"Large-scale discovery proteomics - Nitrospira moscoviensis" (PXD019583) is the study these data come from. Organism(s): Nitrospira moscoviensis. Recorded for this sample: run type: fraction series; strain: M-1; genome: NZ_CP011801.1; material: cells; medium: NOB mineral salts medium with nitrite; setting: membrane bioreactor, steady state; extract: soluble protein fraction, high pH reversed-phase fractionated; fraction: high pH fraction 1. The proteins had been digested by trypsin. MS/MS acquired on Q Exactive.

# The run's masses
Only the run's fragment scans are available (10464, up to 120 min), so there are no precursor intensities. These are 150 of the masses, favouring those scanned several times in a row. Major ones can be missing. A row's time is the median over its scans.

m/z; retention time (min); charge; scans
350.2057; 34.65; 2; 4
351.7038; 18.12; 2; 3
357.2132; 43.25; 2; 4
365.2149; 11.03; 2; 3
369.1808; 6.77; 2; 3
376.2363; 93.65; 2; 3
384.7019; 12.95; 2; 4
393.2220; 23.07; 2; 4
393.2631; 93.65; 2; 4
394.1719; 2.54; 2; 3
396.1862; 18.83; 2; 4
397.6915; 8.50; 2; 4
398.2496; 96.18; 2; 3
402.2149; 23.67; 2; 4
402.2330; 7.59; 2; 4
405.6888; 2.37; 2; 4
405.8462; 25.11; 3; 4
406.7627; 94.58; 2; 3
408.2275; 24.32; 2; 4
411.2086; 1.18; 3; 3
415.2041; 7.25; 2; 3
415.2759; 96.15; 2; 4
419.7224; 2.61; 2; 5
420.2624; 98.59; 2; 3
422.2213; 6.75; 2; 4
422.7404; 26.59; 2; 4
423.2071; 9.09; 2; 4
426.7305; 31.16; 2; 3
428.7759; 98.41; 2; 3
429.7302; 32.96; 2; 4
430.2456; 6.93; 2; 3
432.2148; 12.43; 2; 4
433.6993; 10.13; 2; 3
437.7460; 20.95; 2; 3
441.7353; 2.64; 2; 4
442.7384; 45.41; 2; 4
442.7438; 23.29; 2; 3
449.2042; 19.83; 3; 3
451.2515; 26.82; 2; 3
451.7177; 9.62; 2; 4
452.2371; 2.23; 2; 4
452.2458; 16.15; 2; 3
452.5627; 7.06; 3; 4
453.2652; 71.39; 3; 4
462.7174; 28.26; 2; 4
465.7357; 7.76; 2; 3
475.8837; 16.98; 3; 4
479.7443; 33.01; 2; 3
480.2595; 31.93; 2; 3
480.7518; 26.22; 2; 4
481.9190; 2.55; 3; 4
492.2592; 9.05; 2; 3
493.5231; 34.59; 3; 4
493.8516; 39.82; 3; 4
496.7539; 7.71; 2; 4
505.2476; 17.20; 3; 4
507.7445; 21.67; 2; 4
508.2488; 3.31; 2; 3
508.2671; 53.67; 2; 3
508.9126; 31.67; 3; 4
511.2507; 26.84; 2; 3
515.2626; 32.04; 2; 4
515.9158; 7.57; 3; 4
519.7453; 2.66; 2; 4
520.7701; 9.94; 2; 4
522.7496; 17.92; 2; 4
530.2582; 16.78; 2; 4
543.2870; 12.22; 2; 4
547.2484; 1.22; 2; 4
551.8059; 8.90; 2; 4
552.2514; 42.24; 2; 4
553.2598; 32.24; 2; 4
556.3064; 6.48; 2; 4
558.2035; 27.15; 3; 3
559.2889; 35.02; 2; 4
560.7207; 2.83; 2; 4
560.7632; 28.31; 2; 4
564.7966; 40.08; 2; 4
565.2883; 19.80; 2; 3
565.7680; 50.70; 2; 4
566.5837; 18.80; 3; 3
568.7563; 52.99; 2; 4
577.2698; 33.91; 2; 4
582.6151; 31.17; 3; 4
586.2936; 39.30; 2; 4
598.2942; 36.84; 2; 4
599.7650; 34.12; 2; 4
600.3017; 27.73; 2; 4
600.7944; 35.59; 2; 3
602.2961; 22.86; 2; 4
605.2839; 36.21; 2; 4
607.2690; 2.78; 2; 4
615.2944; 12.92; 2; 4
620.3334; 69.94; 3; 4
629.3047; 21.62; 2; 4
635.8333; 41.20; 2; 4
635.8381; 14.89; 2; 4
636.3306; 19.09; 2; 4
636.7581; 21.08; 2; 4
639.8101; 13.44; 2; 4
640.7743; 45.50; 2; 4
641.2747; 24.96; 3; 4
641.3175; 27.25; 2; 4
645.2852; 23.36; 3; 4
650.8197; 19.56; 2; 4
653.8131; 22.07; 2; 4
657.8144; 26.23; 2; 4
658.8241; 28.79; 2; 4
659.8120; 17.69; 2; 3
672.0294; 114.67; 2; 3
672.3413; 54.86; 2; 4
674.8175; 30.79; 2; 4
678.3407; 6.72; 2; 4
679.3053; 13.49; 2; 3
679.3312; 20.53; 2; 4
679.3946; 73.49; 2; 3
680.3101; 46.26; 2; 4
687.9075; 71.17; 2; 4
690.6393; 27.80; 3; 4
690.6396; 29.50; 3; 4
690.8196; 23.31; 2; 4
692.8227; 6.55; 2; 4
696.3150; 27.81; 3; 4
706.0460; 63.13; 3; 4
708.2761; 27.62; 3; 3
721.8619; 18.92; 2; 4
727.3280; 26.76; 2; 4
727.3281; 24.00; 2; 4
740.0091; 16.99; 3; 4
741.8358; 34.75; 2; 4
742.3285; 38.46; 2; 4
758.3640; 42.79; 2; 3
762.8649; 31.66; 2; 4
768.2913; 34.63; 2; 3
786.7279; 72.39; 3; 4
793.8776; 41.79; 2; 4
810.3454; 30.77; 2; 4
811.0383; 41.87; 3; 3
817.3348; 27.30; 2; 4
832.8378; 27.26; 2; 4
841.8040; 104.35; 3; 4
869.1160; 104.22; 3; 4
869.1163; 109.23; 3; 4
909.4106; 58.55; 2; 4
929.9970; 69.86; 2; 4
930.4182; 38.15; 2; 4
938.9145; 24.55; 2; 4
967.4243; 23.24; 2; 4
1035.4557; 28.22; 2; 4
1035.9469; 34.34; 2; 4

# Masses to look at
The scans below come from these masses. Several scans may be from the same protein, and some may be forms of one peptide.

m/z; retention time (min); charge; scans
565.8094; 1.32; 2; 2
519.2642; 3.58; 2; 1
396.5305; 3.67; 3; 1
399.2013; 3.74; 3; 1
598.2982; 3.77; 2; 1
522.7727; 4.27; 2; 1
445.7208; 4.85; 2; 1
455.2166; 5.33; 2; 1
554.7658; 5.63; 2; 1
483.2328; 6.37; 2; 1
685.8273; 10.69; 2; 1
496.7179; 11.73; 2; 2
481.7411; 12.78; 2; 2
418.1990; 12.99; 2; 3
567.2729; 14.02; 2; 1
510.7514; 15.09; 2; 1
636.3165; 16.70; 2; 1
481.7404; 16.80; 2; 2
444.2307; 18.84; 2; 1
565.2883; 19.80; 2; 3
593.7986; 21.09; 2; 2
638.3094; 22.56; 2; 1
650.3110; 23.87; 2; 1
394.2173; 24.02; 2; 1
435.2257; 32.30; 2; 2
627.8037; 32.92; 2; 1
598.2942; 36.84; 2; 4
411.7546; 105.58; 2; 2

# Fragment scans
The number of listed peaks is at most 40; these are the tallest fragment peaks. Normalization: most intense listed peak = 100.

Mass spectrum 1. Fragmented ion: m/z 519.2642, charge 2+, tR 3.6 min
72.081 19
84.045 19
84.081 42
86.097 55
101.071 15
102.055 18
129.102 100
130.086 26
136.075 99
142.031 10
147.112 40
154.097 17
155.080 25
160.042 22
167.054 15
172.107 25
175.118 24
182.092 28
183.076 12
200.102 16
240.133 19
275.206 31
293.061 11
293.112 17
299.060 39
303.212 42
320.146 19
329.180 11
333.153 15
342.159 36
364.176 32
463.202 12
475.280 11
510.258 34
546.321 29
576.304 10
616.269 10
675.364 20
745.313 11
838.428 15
Potential peptides:
#1 QAYEAAEKK (prob. 0.99)
Ions assigned:
84.045 → E-H2O immonium
84.081 → K-NH3 immonium
101.071 → a1
102.055 → E immonium
129.102 → y1-H2O
130.086 → y1-NH3
136.075 → Y immonium
147.112 → y1
172.107 → a2
182.092 → b2-H2O
183.076 → b2-NH3
200.102 → b2
275.206 → y2
293.112 → internal YE
329.180 → y6-H2O^2
475.280 → y4
510.258 → precursor-H2O^2
546.321 → y5
616.269 → b6-H2O
675.364 → y6
745.313 → b7-H2O
838.428 → y7

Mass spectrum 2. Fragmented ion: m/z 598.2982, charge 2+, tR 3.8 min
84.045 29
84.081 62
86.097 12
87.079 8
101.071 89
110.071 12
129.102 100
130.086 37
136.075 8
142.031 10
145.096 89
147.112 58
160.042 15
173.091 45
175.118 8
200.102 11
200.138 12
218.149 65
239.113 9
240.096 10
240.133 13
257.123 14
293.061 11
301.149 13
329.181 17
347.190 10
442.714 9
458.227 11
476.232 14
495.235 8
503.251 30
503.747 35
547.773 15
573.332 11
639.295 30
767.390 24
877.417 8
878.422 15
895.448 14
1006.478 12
Potential peptides:
#1 TAQQKYEEAK (prob. 0.99)
Ions assigned:
84.045 → E-H2O immonium
84.081 → K-NH3 immonium
101.071 → Q immonium
129.102 → y1-H2O
130.086 → y1-NH3
136.075 → Y immonium
145.096 → a2
147.112 → y1
173.091 → b2
200.102 → internal AQ
200.138 → y2-H2O
218.149 → y2
257.123 → internal QQ
301.149 → b3
329.181 → y3-H2O
347.190 → y3
476.232 → y4
503.251 → y8-H2O^2
503.747 → y8-NH3^2
547.773 → y9^2
639.295 → y5
767.390 → y6
878.422 → y7-NH3
895.448 → y7
1006.478 → y8-NH3

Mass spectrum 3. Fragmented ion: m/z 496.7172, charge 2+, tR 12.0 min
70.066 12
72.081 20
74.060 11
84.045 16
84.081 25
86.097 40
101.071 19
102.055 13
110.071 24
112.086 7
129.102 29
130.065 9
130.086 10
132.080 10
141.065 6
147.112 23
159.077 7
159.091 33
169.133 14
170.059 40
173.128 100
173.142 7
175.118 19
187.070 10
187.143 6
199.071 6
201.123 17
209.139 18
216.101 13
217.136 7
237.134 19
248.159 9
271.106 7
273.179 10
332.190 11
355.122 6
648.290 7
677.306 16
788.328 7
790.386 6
Potential peptides:
#1 WETEDGQK (prob. 0.90)
Ions assigned:
74.060 → T immonium
84.045 → E-H2O immonium
84.081 → K-NH3 immonium
101.071 → Q immonium
102.055 → E immonium
129.102 → y1-H2O
130.086 → y1-NH3
147.112 → y1
159.091 → W immonium
332.190 → y3
677.306 → y6
788.328 → y7-H2O

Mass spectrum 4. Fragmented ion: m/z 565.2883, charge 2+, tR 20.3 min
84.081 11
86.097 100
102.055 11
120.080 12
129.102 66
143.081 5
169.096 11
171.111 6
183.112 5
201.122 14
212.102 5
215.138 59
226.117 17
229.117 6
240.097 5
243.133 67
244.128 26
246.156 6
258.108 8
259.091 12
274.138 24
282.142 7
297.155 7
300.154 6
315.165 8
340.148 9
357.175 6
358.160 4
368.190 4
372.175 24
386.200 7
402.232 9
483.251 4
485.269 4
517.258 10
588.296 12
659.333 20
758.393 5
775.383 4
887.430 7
Potential peptides:
#1 IEEVAADKPAS (prob. 0.99)
Ions assigned:
84.081 → K-NH3 immonium
86.097 → L/I immonium
102.055 → E immonium
143.081 → internal AA
169.096 → internal PA
171.111 → internal VA
201.122 → internal EV-CO
215.138 → a2
229.117 → internal EV
243.133 → b2
244.128 → internal DK
258.108 → internal AAD
259.091 → internal EE
274.138 → y3
282.142 → internal EVA-H2O
300.154 → internal EVA
315.165 → internal ADK
340.148 → internal EEV-H2O
357.175 → internal VAAD
358.160 → internal EEV
372.175 → b3
386.200 → internal AADK
402.232 → y4
517.258 → y5
588.296 → y6
659.333 → y7
758.393 → y8
887.430 → y9

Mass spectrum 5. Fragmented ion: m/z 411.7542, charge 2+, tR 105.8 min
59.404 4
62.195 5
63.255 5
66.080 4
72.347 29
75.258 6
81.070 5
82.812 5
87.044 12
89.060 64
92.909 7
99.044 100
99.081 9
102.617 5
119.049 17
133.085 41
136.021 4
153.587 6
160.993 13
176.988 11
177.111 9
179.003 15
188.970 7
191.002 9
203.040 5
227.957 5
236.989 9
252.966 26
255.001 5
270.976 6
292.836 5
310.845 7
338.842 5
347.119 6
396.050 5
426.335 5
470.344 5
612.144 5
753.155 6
Potential peptides: no confident match

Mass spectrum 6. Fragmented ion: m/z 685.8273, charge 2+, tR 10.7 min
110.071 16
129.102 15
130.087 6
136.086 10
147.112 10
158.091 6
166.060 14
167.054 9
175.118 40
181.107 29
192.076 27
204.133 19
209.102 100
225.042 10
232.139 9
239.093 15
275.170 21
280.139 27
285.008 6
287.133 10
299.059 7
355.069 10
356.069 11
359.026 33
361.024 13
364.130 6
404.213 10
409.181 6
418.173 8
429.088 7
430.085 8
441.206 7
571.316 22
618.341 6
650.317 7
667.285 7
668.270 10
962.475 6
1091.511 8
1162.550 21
Potential peptides:
#1 AHAESQETLEAGK (prob. 0.99)
Ions assigned:
110.071 → H immonium
129.102 → y1-H2O
130.087 → y1-NH3
147.112 → y1
181.107 → a2
204.133 → y2
209.102 → b2
275.170 → y3
280.139 → b3
404.213 → y4
409.181 → b4
618.341 → y6
962.475 → y9
1091.511 → y10
1162.550 → y11

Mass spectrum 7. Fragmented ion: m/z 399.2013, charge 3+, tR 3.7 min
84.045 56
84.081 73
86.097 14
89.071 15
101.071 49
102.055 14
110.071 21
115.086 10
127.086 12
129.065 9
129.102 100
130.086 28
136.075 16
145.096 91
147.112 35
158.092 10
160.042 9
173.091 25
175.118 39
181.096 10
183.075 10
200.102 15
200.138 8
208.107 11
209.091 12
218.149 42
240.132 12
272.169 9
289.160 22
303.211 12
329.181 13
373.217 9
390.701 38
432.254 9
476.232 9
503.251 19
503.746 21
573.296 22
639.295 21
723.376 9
The same neutral mass as scan 2, in a different charge state and at about the same time. Shared peaks include scan 2's b2, y1, y2, y4 and y5.
Potential peptides:
#1 TAQQKYEEAK (prob. 0.99)
Ions assigned:
84.045 → E-H2O immonium
84.081 → K-NH3 immonium
101.071 → Q immonium
102.055 → E immonium
129.102 → y1-H2O
130.086 → y1-NH3
136.075 → Y immonium
145.096 → a2
147.112 → y1
173.091 → b2
200.138 → y2-H2O
218.149 → y2
329.181 → y3-H2O
476.232 → y4
503.251 → y8-H2O^2
503.746 → y8-NH3^2
639.295 → y5

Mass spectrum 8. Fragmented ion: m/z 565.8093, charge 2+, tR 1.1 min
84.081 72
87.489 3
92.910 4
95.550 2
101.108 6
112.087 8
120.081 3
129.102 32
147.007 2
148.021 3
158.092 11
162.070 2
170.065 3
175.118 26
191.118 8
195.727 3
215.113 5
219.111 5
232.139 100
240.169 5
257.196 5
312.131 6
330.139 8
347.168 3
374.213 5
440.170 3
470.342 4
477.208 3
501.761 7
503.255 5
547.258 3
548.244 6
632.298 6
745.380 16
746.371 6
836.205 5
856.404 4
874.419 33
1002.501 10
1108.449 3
Potential peptides:
#1 KKELEEAQR (prob. 0.99)
Ions assigned:
84.081 → K-NH3 immonium
101.108 → a1
112.087 → R-NH3 immonium
158.092 → y1-NH3
175.118 → y1
240.169 → b2-NH3
257.196 → b2
374.213 → y3
501.761 → y8^2
503.255 → y4
632.298 → y5
745.380 → y6
856.404 → y7-H2O
874.419 → y7

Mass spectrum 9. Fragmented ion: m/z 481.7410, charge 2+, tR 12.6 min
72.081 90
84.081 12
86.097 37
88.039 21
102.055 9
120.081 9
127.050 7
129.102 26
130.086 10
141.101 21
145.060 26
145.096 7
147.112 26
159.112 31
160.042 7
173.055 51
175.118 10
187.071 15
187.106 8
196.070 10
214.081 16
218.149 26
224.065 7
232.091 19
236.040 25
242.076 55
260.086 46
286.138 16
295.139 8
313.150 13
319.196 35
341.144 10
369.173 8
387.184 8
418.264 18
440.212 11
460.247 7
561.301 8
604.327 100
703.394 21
Potential peptides:
#1 N[Deamidated]GSVGEVTAK (prob. 0.98)
Ions assigned:
72.081 → V immonium
84.081 → K-NH3 immonium
88.039 → a1
102.055 → E immonium
129.102 → y1-H2O
130.086 → y1-NH3
145.060 → a2
147.112 → y1
159.112 → internal SV-CO
173.055 → b2
187.071 → internal GE
187.106 → internal SV
218.149 → y2
232.091 → a3
242.076 → b3-H2O
260.086 → b3
286.138 → internal VGE
319.196 → y3
341.144 → b4-H2O
387.184 → internal GEVT
418.264 → y4
604.327 → y6
703.394 → y7

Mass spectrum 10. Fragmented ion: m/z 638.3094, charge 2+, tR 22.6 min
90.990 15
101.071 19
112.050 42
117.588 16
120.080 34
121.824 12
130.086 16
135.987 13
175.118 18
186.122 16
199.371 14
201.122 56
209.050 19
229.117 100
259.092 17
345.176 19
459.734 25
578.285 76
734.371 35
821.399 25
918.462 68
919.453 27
Potential peptides:
#1 VEEPSGVSASASR (prob. 0.98)
Ions assigned:
175.118 → y1
201.122 → a2
229.117 → b2
259.092 → internal EE
345.176 → internal VSAS
459.734 → y10^2
578.285 → y6
734.371 → y8
821.399 → y9
918.462 → y10

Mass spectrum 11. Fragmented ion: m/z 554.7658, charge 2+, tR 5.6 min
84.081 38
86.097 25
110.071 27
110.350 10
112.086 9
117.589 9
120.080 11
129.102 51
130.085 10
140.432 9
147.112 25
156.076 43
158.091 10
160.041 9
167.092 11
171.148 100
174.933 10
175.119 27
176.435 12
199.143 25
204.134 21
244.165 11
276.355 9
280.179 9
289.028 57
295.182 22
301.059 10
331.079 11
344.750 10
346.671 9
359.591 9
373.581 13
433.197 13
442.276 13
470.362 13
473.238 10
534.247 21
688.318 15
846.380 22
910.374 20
Potential peptides:
#1 VVGTAM[Oxidation]TGGDGK (prob. 0.90)
Ions assigned:
84.081 → K-NH3 immonium
129.102 → y1-H2O
130.085 → y1-NH3
147.112 → y1
171.148 → a2
199.143 → b2
204.134 → y2
433.197 → y5
534.247 → y6
688.318 → y8-CH4SO
910.374 → y10

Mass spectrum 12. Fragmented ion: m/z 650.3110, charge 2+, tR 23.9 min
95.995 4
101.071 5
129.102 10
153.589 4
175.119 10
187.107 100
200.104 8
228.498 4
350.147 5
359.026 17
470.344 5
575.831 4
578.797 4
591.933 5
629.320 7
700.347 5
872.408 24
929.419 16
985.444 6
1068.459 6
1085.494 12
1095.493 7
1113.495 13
Potential peptides:
#1 RLTEEAGDGPSPA (prob. 0.90)
Ions assigned:
187.107 → y2
629.320 → b5
872.408 → b8
929.419 → b9
1095.493 → b11-H2O

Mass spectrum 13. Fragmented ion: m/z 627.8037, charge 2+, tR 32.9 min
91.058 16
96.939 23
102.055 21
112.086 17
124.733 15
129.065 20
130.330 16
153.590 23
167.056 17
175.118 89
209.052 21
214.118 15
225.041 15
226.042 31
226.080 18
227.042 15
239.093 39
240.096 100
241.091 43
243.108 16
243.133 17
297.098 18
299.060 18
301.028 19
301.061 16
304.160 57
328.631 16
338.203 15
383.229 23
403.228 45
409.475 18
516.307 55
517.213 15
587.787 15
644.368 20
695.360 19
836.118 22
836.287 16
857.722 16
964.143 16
Potential peptides:
#1 [Gln->pyro-Glu]-QQENQQLVER (prob. 0.99)
Ions assigned:
102.055 → E immonium
112.086 → R-NH3 immonium
175.118 → y1
240.096 → b2
304.160 → y2
403.228 → y3
516.307 → y4
644.368 → y5

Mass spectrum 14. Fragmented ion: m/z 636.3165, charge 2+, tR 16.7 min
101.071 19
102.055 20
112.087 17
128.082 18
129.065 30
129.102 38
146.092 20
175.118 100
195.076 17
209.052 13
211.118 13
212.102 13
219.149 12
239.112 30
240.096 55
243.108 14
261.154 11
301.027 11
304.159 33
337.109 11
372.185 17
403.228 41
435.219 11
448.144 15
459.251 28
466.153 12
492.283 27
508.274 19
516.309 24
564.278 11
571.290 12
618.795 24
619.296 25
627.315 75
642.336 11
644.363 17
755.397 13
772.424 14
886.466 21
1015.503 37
Relative to scan 13, the neutral mass is about 17.03 Da heavier. The peaks in common include scan 13's y1, y2, y3, y4 and y5.
Potential peptides:
#1 QQENQQLVER (prob. 0.99)
Ions assigned:
101.071 → a1
102.055 → E immonium
112.087 → R-NH3 immonium
175.118 → y1
239.112 → b2-H2O
240.096 → b2-NH3
243.108 → internal NQ
304.159 → y2
403.228 → y3
435.219 → y7-NH3^2
516.309 → y4
627.315 → precursor-H2O^2
644.363 → y5
755.397 → y6-NH3
772.424 → y6
886.466 → y7
1015.503 → y8

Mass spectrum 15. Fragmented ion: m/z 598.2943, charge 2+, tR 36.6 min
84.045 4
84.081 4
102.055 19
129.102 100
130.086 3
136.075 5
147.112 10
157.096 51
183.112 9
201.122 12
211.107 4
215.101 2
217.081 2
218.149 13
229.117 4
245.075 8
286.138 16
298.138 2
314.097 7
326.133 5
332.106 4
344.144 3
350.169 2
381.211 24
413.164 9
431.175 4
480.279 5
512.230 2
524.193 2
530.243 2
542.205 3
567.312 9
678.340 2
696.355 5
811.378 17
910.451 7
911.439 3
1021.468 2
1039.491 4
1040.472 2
Potential peptides:
#1 GVEVDESVYAK (prob. 0.99)
Ions assigned:
84.045 → E-H2O immonium
84.081 → K-NH3 immonium
102.055 → E immonium
129.102 → a2
130.086 → y1-NH3
136.075 → Y immonium
147.112 → y1
157.096 → b2
201.122 → y2-NH3
211.107 → internal VE-H2O
215.101 → internal VD
217.081 → internal ES
218.149 → y2
229.117 → internal VE
245.075 → internal DE
286.138 → b3
314.097 → internal DES-H2O
326.133 → internal EVD-H2O
332.106 → internal DES
344.144 → internal EVD
350.169 → internal SVY
381.211 → y3
431.175 → internal VDES
480.279 → y4
567.312 → y5
678.340 → y6-H2O
696.355 → y6
811.378 → y7
910.451 → y8
1021.468 → y9-H2O
1039.491 → y9

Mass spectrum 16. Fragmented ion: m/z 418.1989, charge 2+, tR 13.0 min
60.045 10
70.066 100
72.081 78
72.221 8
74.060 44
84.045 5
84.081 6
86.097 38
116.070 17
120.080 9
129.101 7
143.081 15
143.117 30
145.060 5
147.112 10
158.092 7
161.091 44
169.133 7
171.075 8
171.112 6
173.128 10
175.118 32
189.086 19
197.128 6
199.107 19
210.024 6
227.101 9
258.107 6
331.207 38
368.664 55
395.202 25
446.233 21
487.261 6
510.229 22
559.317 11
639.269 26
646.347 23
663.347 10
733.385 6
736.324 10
Potential peptides:
#1 VPEDGYR (prob. 0.98)
Ions assigned:
70.066 → P immonium
72.081 → V immonium
84.045 → E-H2O immonium
158.092 → y1-NH3
169.133 → a2
175.118 → y1
197.128 → b2
199.107 → internal PE-CO
227.101 → internal PE
368.664 → y6^2
395.202 → y3
510.229 → y4
639.269 → y5
736.324 → y6
Apparently also in the isolation window: TSSLDGVR (2+, m/z 417.72): b2 189.086, y3 331.207, y4 446.233, y5 559.317, y6 646.347, y7 733.385

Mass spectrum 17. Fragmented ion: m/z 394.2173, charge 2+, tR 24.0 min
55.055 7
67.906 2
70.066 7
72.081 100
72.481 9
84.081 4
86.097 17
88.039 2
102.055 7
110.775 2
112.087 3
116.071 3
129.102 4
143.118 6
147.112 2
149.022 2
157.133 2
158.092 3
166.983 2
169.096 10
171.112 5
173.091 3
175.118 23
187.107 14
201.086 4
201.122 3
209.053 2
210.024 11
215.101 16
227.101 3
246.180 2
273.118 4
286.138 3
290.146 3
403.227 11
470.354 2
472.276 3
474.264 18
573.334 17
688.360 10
Potential peptides:
#1 VDVALDR (prob. 0.99)
Ions assigned:
72.081 → V immonium
86.097 → L/I immonium
88.039 → D immonium
112.087 → R-NH3 immonium
143.118 → internal VA-CO
158.092 → y1-NH3
171.112 → internal VA
175.118 → y1
187.107 → a2
215.101 → b2
273.118 → y2-NH3
286.138 → internal DVA
290.146 → y2
403.227 → y3
474.264 → y4
573.334 → y5
688.360 → y6

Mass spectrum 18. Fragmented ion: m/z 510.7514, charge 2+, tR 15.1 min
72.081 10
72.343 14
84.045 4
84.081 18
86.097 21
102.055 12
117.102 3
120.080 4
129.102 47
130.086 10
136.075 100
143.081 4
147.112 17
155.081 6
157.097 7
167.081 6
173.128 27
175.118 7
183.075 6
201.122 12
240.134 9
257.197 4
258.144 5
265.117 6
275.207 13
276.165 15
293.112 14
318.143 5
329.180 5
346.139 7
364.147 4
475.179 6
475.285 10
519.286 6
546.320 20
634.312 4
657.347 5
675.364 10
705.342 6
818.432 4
Relative to scan 1, the neutral mass is about 17.03 Da lighter. Recurring here: that scan's y1, y2, y4, y5 and y6. Shifted by that mass: that scan's b2 to 183.075.
Potential peptides:
#1 [Gln->pyro-Glu]-QAYEAAEKK (prob. 0.99)
Ions assigned:
84.045 → a1
84.081 → K-NH3 immonium
102.055 → E immonium
129.102 → y1-H2O
130.086 → y1-NH3
136.075 → Y immonium
143.081 → internal AA
147.112 → y1
155.081 → a2
183.075 → b2
240.134 → internal EK-H2O
257.197 → y2-H2O
258.144 → internal EK
265.117 → internal YE-CO
275.207 → y2
293.112 → internal YE
318.143 → a3
329.180 → y6-H2O^2
346.139 → b3
364.147 → internal AYE
475.179 → b4
475.285 → y4
546.320 → y5
657.347 → y6-H2O
675.364 → y6

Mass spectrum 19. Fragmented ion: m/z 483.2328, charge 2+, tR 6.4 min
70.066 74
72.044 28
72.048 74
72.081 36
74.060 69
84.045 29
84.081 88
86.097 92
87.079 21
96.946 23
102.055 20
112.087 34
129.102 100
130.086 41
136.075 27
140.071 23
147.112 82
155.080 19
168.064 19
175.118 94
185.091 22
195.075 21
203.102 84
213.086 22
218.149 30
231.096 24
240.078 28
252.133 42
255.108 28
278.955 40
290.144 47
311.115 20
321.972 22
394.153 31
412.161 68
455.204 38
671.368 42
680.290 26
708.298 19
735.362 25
Potential peptides:
#1 TEM[Oxidation]QELAK (prob. 0.90)
Ions assigned:
74.060 → a1
84.045 → E-H2O immonium
84.081 → K-NH3 immonium
86.097 → L/I immonium
102.055 → E immonium
129.102 → y1-H2O
130.086 → y1-NH3
147.112 → y1
203.102 → a2
213.086 → b2-H2O
218.149 → y2
231.096 → b2
671.368 → y6-CH4SO
735.362 → y6

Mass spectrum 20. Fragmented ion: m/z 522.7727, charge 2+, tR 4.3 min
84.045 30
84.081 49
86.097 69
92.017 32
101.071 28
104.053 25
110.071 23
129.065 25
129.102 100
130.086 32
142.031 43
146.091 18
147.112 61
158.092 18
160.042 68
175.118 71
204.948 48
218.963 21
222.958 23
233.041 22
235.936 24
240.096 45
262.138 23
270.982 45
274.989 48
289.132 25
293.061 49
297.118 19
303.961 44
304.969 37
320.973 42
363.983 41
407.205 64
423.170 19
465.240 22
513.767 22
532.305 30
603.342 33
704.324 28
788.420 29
Potential peptides:
#1 QQGQAGGTGLK (prob. 0.90)
Ions assigned:
84.045 → Q-NH3 immonium
84.081 → K-NH3 immonium
86.097 → L/I immonium
101.071 → a1
129.102 → y1-H2O
130.086 → y1-NH3
147.112 → y1
240.096 → b2-NH3
297.118 → b3-NH3
513.767 → precursor-H2O^2
532.305 → y6
603.342 → y7
788.420 → y9

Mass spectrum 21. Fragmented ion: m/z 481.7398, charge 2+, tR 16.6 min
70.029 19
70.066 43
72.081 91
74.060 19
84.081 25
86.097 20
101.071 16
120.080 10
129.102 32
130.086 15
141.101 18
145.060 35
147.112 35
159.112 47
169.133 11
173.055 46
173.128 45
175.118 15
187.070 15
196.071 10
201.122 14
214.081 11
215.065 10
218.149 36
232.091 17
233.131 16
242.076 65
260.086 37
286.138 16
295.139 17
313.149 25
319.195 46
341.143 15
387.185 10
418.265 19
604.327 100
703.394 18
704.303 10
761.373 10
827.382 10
The same precursor as scan 9, but 4 min later. The peaks in common include scan 9's b2, b3, y1, y2, y3, y4, y6 and y7.
Potential peptides:
#1 N[Deamidated]GSVGEVTAK (prob. 0.99)
Ions assigned:
72.081 → V immonium
74.060 → T immonium
84.081 → K-NH3 immonium
129.102 → y1-H2O
130.086 → y1-NH3
145.060 → a2
147.112 → y1
173.055 → b2
187.070 → internal GE
201.122 → y2-NH3
218.149 → y2
232.091 → a3
242.076 → b3-H2O
260.086 → b3
286.138 → internal VGE
319.195 → y3
341.143 → b4-H2O
387.185 → internal GEVT
418.265 → y4
604.327 → y6
703.394 → y7

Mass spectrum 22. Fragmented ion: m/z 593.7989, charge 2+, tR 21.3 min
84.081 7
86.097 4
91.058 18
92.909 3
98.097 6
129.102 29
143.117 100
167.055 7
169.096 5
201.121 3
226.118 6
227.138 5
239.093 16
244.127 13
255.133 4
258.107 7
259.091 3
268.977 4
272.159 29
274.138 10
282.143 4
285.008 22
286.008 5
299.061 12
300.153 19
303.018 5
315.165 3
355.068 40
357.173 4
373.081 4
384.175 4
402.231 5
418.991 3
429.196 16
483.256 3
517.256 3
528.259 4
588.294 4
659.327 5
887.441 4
Compared with scan 4, the neutral mass is about 57.02 Da heavier. The peaks in common include that scan's y3, y4, y5, y6, y7 and y9. Shifted by that mass: that scan's b2 to 300.153, b3 to 429.196.
Potential peptides:
#1 [Carbamidomethyl]-IEEVAADKPAS (prob. 0.65)
#2 IE[Carbamidomethyl]EVAADKPAS (prob. 0.05)
Ions assigned, assuming the first:
84.081 → K-NH3 immonium
86.097 → L/I immonium
143.117 → a1
169.096 → internal PA
244.127 → internal DK
258.107 → internal AAD
259.091 → internal EE
272.159 → a2
274.138 → y3
282.143 → b2-H2O
300.153 → b2
315.165 → internal ADK
357.173 → internal VAAD
402.231 → y4
429.196 → b3
517.256 → y5
528.259 → b4
588.294 → y6
659.327 → y7
887.441 → y9

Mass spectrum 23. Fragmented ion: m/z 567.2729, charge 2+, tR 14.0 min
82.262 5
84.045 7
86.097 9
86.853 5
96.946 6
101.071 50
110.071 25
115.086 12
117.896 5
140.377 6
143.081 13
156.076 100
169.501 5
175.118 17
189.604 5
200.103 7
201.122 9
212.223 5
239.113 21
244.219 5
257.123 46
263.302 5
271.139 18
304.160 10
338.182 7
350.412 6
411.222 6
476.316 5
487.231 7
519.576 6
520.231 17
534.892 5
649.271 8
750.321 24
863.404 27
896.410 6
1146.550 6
Potential peptides:
#1 AAQLTESEER (prob. 0.99)
Ions assigned:
84.045 → E-H2O immonium
86.097 → L/I immonium
101.071 → Q immonium
115.086 → a2
143.081 → b2
175.118 → y1
271.139 → b3
304.160 → y2
487.231 → y8-H2O^2
520.231 → y4
649.271 → y5
750.321 → y6
863.404 → y7

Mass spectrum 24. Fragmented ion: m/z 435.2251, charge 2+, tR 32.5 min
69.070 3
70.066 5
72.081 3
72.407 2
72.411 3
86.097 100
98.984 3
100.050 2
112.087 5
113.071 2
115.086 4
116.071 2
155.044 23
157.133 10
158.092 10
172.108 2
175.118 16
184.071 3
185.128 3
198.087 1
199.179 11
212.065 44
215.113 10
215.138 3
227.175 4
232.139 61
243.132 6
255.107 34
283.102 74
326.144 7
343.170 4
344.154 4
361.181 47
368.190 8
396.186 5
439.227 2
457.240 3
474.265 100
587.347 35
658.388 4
Potential peptides:
#1 GN[Ammonia-loss]GAIIEGR (prob. 0.75)
Ions assigned:
86.097 → L/I immonium
112.087 → R-NH3 immonium
155.044 → b2
157.133 → internal AI-CO
158.092 → y1-NH3
175.118 → y1
184.071 → a3
185.128 → internal AI
199.179 → internal II-CO
212.065 → b3
215.113 → y2-NH3
215.138 → internal IE-CO
227.175 → internal II
232.139 → y2
243.132 → internal IE
255.107 → a4
283.102 → b4
343.170 → y3-H2O
344.154 → y3-NH3
361.181 → y3
368.190 → a5
396.186 → b5
457.240 → y4-NH3
474.265 → y4
587.347 → y5
658.388 → y6

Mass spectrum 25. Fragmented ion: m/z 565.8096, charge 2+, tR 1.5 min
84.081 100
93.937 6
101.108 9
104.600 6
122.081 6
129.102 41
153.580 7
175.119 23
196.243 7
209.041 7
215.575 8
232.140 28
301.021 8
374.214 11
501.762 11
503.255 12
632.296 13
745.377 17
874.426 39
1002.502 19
The same precursor as scan 8 and at about the same time. Shared peaks include scan 8's y1, y3, y4, y5, y6, y7 and y8^2.
Potential peptides:
#1 KKELEEAQR (prob. 0.99)
Ions assigned:
84.081 → K-NH3 immonium
101.108 → a1
175.119 → y1
374.214 → y3
501.762 → y8^2
503.255 → y4
632.296 → y5
745.377 → y6
874.426 → y7
1002.502 → y8

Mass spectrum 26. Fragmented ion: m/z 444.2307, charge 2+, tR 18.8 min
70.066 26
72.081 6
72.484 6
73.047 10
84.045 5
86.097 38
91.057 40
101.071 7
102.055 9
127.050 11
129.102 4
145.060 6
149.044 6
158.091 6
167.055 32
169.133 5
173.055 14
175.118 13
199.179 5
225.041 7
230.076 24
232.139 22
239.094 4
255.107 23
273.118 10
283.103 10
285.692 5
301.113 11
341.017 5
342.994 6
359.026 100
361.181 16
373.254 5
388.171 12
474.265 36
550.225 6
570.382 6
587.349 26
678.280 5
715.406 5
Potential peptides:
#1 GN[Deamidated]GAIIEGR (prob. 0.98)
Ions assigned:
84.045 → E-H2O immonium
86.097 → L/I immonium
102.055 → E immonium
145.060 → a2
158.091 → y1-NH3
173.055 → b2
175.118 → y1
230.076 → b3
232.139 → y2
273.118 → a4
283.103 → b4-H2O
301.113 → b4
361.181 → y3
474.265 → y4
587.349 → y5
715.406 → y7

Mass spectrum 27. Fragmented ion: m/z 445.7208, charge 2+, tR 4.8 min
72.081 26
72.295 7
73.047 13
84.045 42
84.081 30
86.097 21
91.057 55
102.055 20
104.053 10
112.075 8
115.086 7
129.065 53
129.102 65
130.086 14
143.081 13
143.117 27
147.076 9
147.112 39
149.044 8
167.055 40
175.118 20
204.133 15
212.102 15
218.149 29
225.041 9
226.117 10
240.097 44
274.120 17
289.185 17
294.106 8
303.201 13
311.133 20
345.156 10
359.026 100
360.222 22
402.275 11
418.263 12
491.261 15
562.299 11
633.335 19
Potential peptides:
#1 EQAAMAAAK (prob. 0.99)
Ions assigned:
84.045 → E-H2O immonium
84.081 → K-NH3 immonium
102.055 → a1
104.053 → M immonium
129.102 → y1-H2O
130.086 → y1-NH3
147.112 → y1
218.149 → y2
240.097 → b2-H2O
274.120 → internal AAM
289.185 → y3
311.133 → b3-H2O
345.156 → internal AAMA
360.222 → y4
491.261 → y5
562.299 → y6
633.335 → y7

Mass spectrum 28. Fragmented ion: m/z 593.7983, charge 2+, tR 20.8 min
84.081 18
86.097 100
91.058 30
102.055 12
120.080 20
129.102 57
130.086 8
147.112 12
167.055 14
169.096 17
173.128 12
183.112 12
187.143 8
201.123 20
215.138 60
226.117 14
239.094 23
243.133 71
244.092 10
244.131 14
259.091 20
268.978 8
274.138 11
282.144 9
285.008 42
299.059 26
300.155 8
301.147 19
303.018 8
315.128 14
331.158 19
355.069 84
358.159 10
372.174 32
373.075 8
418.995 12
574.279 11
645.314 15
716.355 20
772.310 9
Against scan 4, this peptide measures about 57.02 Da heavier. Shared peaks include that scan's b2, b3 and y3. Moved by the same mass: that scan's y5 to 574.279, y6 to 645.314, y7 to 716.355.
Potential peptides:
#1 IEEVAADK[Carbamidomethyl]PAS (prob. 0.55)
#2 IEEVAAD[Carbamidomethyl]KPAS (prob. 0.15)
Ions assigned, assuming the first:
86.097 → L/I immonium
102.055 → E immonium
215.138 → a2
243.133 → b2
274.138 → y3
282.144 → internal EVA-H2O
300.155 → internal EVA
358.159 → internal EEV
372.174 → b3
574.279 → y5
645.314 → y6
716.355 → y7

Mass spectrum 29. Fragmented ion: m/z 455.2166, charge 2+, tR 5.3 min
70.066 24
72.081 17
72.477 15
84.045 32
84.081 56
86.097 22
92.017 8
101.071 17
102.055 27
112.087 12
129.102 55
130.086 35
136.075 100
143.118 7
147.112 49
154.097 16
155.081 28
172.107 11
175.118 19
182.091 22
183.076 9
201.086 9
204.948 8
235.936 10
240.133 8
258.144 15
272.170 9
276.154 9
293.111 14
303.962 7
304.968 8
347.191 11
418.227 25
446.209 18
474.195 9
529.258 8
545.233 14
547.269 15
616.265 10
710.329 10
Against scan 1, this peptide measures about 128.10 Da lighter. The peaks in common include scan 1's y1. Moved by the same mass: that scan's y4 to 347.191 (y3 here), y5 to 418.227 (y4 here), y6 to 547.269 (y5 here), y7 to 710.329 (y6 here).
Potential peptides:
#1 QAYEAAEK (prob. 0.99)
Ions assigned:
84.045 → E-H2O immonium
84.081 → K-NH3 immonium
101.071 → a1
102.055 → E immonium
129.102 → y1-H2O
130.086 → y1-NH3
136.075 → Y immonium
147.112 → y1
172.107 → a2
182.091 → b2-H2O
183.076 → b2-NH3
201.086 → internal EA
258.144 → y2-H2O
276.154 → y2
293.111 → internal YE
347.191 → y3
418.227 → y4
446.209 → precursor-H2O^2
474.195 → b4-H2O
529.258 → y5-H2O
545.233 → b5-H2O
547.269 → y5
616.265 → b6-H2O
710.329 → y6

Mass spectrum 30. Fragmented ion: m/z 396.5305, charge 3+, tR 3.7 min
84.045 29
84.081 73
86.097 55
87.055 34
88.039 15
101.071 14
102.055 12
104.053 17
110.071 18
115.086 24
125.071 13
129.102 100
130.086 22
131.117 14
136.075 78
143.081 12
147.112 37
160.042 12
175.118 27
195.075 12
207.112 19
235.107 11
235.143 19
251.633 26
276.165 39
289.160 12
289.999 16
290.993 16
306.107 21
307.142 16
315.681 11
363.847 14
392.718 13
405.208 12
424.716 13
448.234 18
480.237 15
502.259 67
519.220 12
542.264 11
Potential peptides:
#1 NPQAM[Oxidation]KPETR (prob. 0.99)
Ions assigned:
84.045 → E-H2O immonium
84.081 → K-NH3 immonium
87.055 → a1
101.071 → Q immonium
102.055 → E immonium
104.053 → M immonium
175.118 → y1
195.075 → b2-NH3
251.633 → y4^2
276.165 → y2
315.681 → y5^2
392.718 → y7-CH4SO^2
405.208 → y3
424.716 → y7^2
480.237 → y8-NH3^2
502.259 → y4

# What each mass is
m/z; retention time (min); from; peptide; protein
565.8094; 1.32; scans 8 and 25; KKELEEAQR; Putative dihem cytochrome c (A0A0K2G990)
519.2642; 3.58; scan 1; QAYEAAEKK; Putative dihem cytochrome c (A0A0K2G990)
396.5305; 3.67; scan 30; NPQAM[Oxidation]KPETR; Putative dihem cytochrome c (A0A0K2G990)
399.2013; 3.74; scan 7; TAQQKYEEAK; Putative dihem cytochrome c (A0A0K2G990)
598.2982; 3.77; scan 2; TAQQKYEEAK; Putative dihem cytochrome c (A0A0K2G990)
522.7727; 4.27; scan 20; QQGQAGGTGLK; Putative Response regulator, CheY like (Modular protein) (A0A0K2GE55)
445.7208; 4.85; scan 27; EQAAMAAAK; Putative dihem cytochrome c (A0A0K2G990)
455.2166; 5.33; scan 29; QAYEAAEK; Putative dihem cytochrome c (A0A0K2G990)
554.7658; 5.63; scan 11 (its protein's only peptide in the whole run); VVGTAM[Oxidation]TGGDGK; Uncharacterized protein (A0A0K2GAB3) (rests on one peptide)
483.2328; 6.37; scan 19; TEM[Oxidation]QELAK; Multidrug efflux system protein (A0A0K2G6J6)
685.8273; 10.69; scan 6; AHAESQETLEAGK; Putative Amylo-alpha-1,6-glucosidase (A0A0K2GEB6)
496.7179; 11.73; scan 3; WETEDGQK; ssb
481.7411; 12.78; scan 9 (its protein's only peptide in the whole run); N[Deamidated]GSVGEVTAK; Lipoprotein (A0A0K2GAH5) (rests on one peptide)
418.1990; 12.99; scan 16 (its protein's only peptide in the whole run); VPEDGYR; glgB (rests on one peptide)
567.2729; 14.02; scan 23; AAQLTESEER; Histidine kinase (A0A0K2GDE2)
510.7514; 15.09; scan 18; [Gln->pyro-Glu]-QAYEAAEKK; Putative dihem cytochrome c (A0A0K2G990)
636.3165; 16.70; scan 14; QQENQQLVER; Histidine kinase (A0A0K2GDE2)
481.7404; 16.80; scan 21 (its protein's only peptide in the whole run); N[Deamidated]GSVGEVTAK; Lipoprotein (A0A0K2GAH5) (rests on one peptide)
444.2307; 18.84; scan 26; GN[Deamidated]GAIIEGR; ssb
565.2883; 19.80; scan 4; IEEVAADKPAS; Putative dihem cytochrome c (A0A0K2G990)
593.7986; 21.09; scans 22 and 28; [Carbamidomethyl]-IEEVAADKPAS (uncertain); Putative dihem cytochrome c (A0A0K2G990), if the peptide is right
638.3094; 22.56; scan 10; VEEPSGVSASASR; Histidine kinase (A0A0K2GDE2)
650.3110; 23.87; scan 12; RLTEEAGDGPSPA; Putative Response regulator, CheY like (Modular protein) (A0A0K2GE55)
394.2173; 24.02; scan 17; VDVALDR; Putative Amylo-alpha-1,6-glucosidase (A0A0K2GEB6)
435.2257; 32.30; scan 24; GN[Ammonia-loss]GAIIEGR (uncertain); ssb, if the peptide is right
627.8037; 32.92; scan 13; [Gln->pyro-Glu]-QQENQQLVER; Histidine kinase (A0A0K2GDE2)
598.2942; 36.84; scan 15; GVEVDESVYAK; Putative dihem cytochrome c (A0A0K2G990)
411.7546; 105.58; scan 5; no label; -

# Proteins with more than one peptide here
- Scans 1, 2, 4, 7, 8, 15, 18, 25, 27, 29 and 30: 8 peptides of Putative dihem cytochrome c (NITMOv2_0741, A0A0K2G990). These scans cover residues 146-173, 182-201, 288-297 and 323-333 of its 333 residues. Scans 22 and 28 may belong here too.
- Scans 3 and 26: 2 peptides of Single-stranded DNA-binding protein (ssb, A0A0K2G806). These scans cover residues 71-79 and 85-92 of its 136 residues. Scan 24 may belong here too.
- Scans 6 and 17: 2 peptides of Putative Amylo-alpha-1,6-glucosidase (NITMOv2_2514, A0A0K2GEB6). These scans cover residues 240-252 and 694-700 of its 722 residues.
- Scans 10, 13, 14 and 23: 3 peptides of Histidine kinase (NITMOv2_2557, A0A0K2GDE2). These scans cover residues 129-138, 438-447 and 826-838 of its 972 residues.
- Scans 12 and 20: 2 peptides of Putative Response regulator, CheY like (Modular protein) (NITMOv2_2469, A0A0K2GE55). These scans cover residues 123-133 and 370-382 of its 382 residues.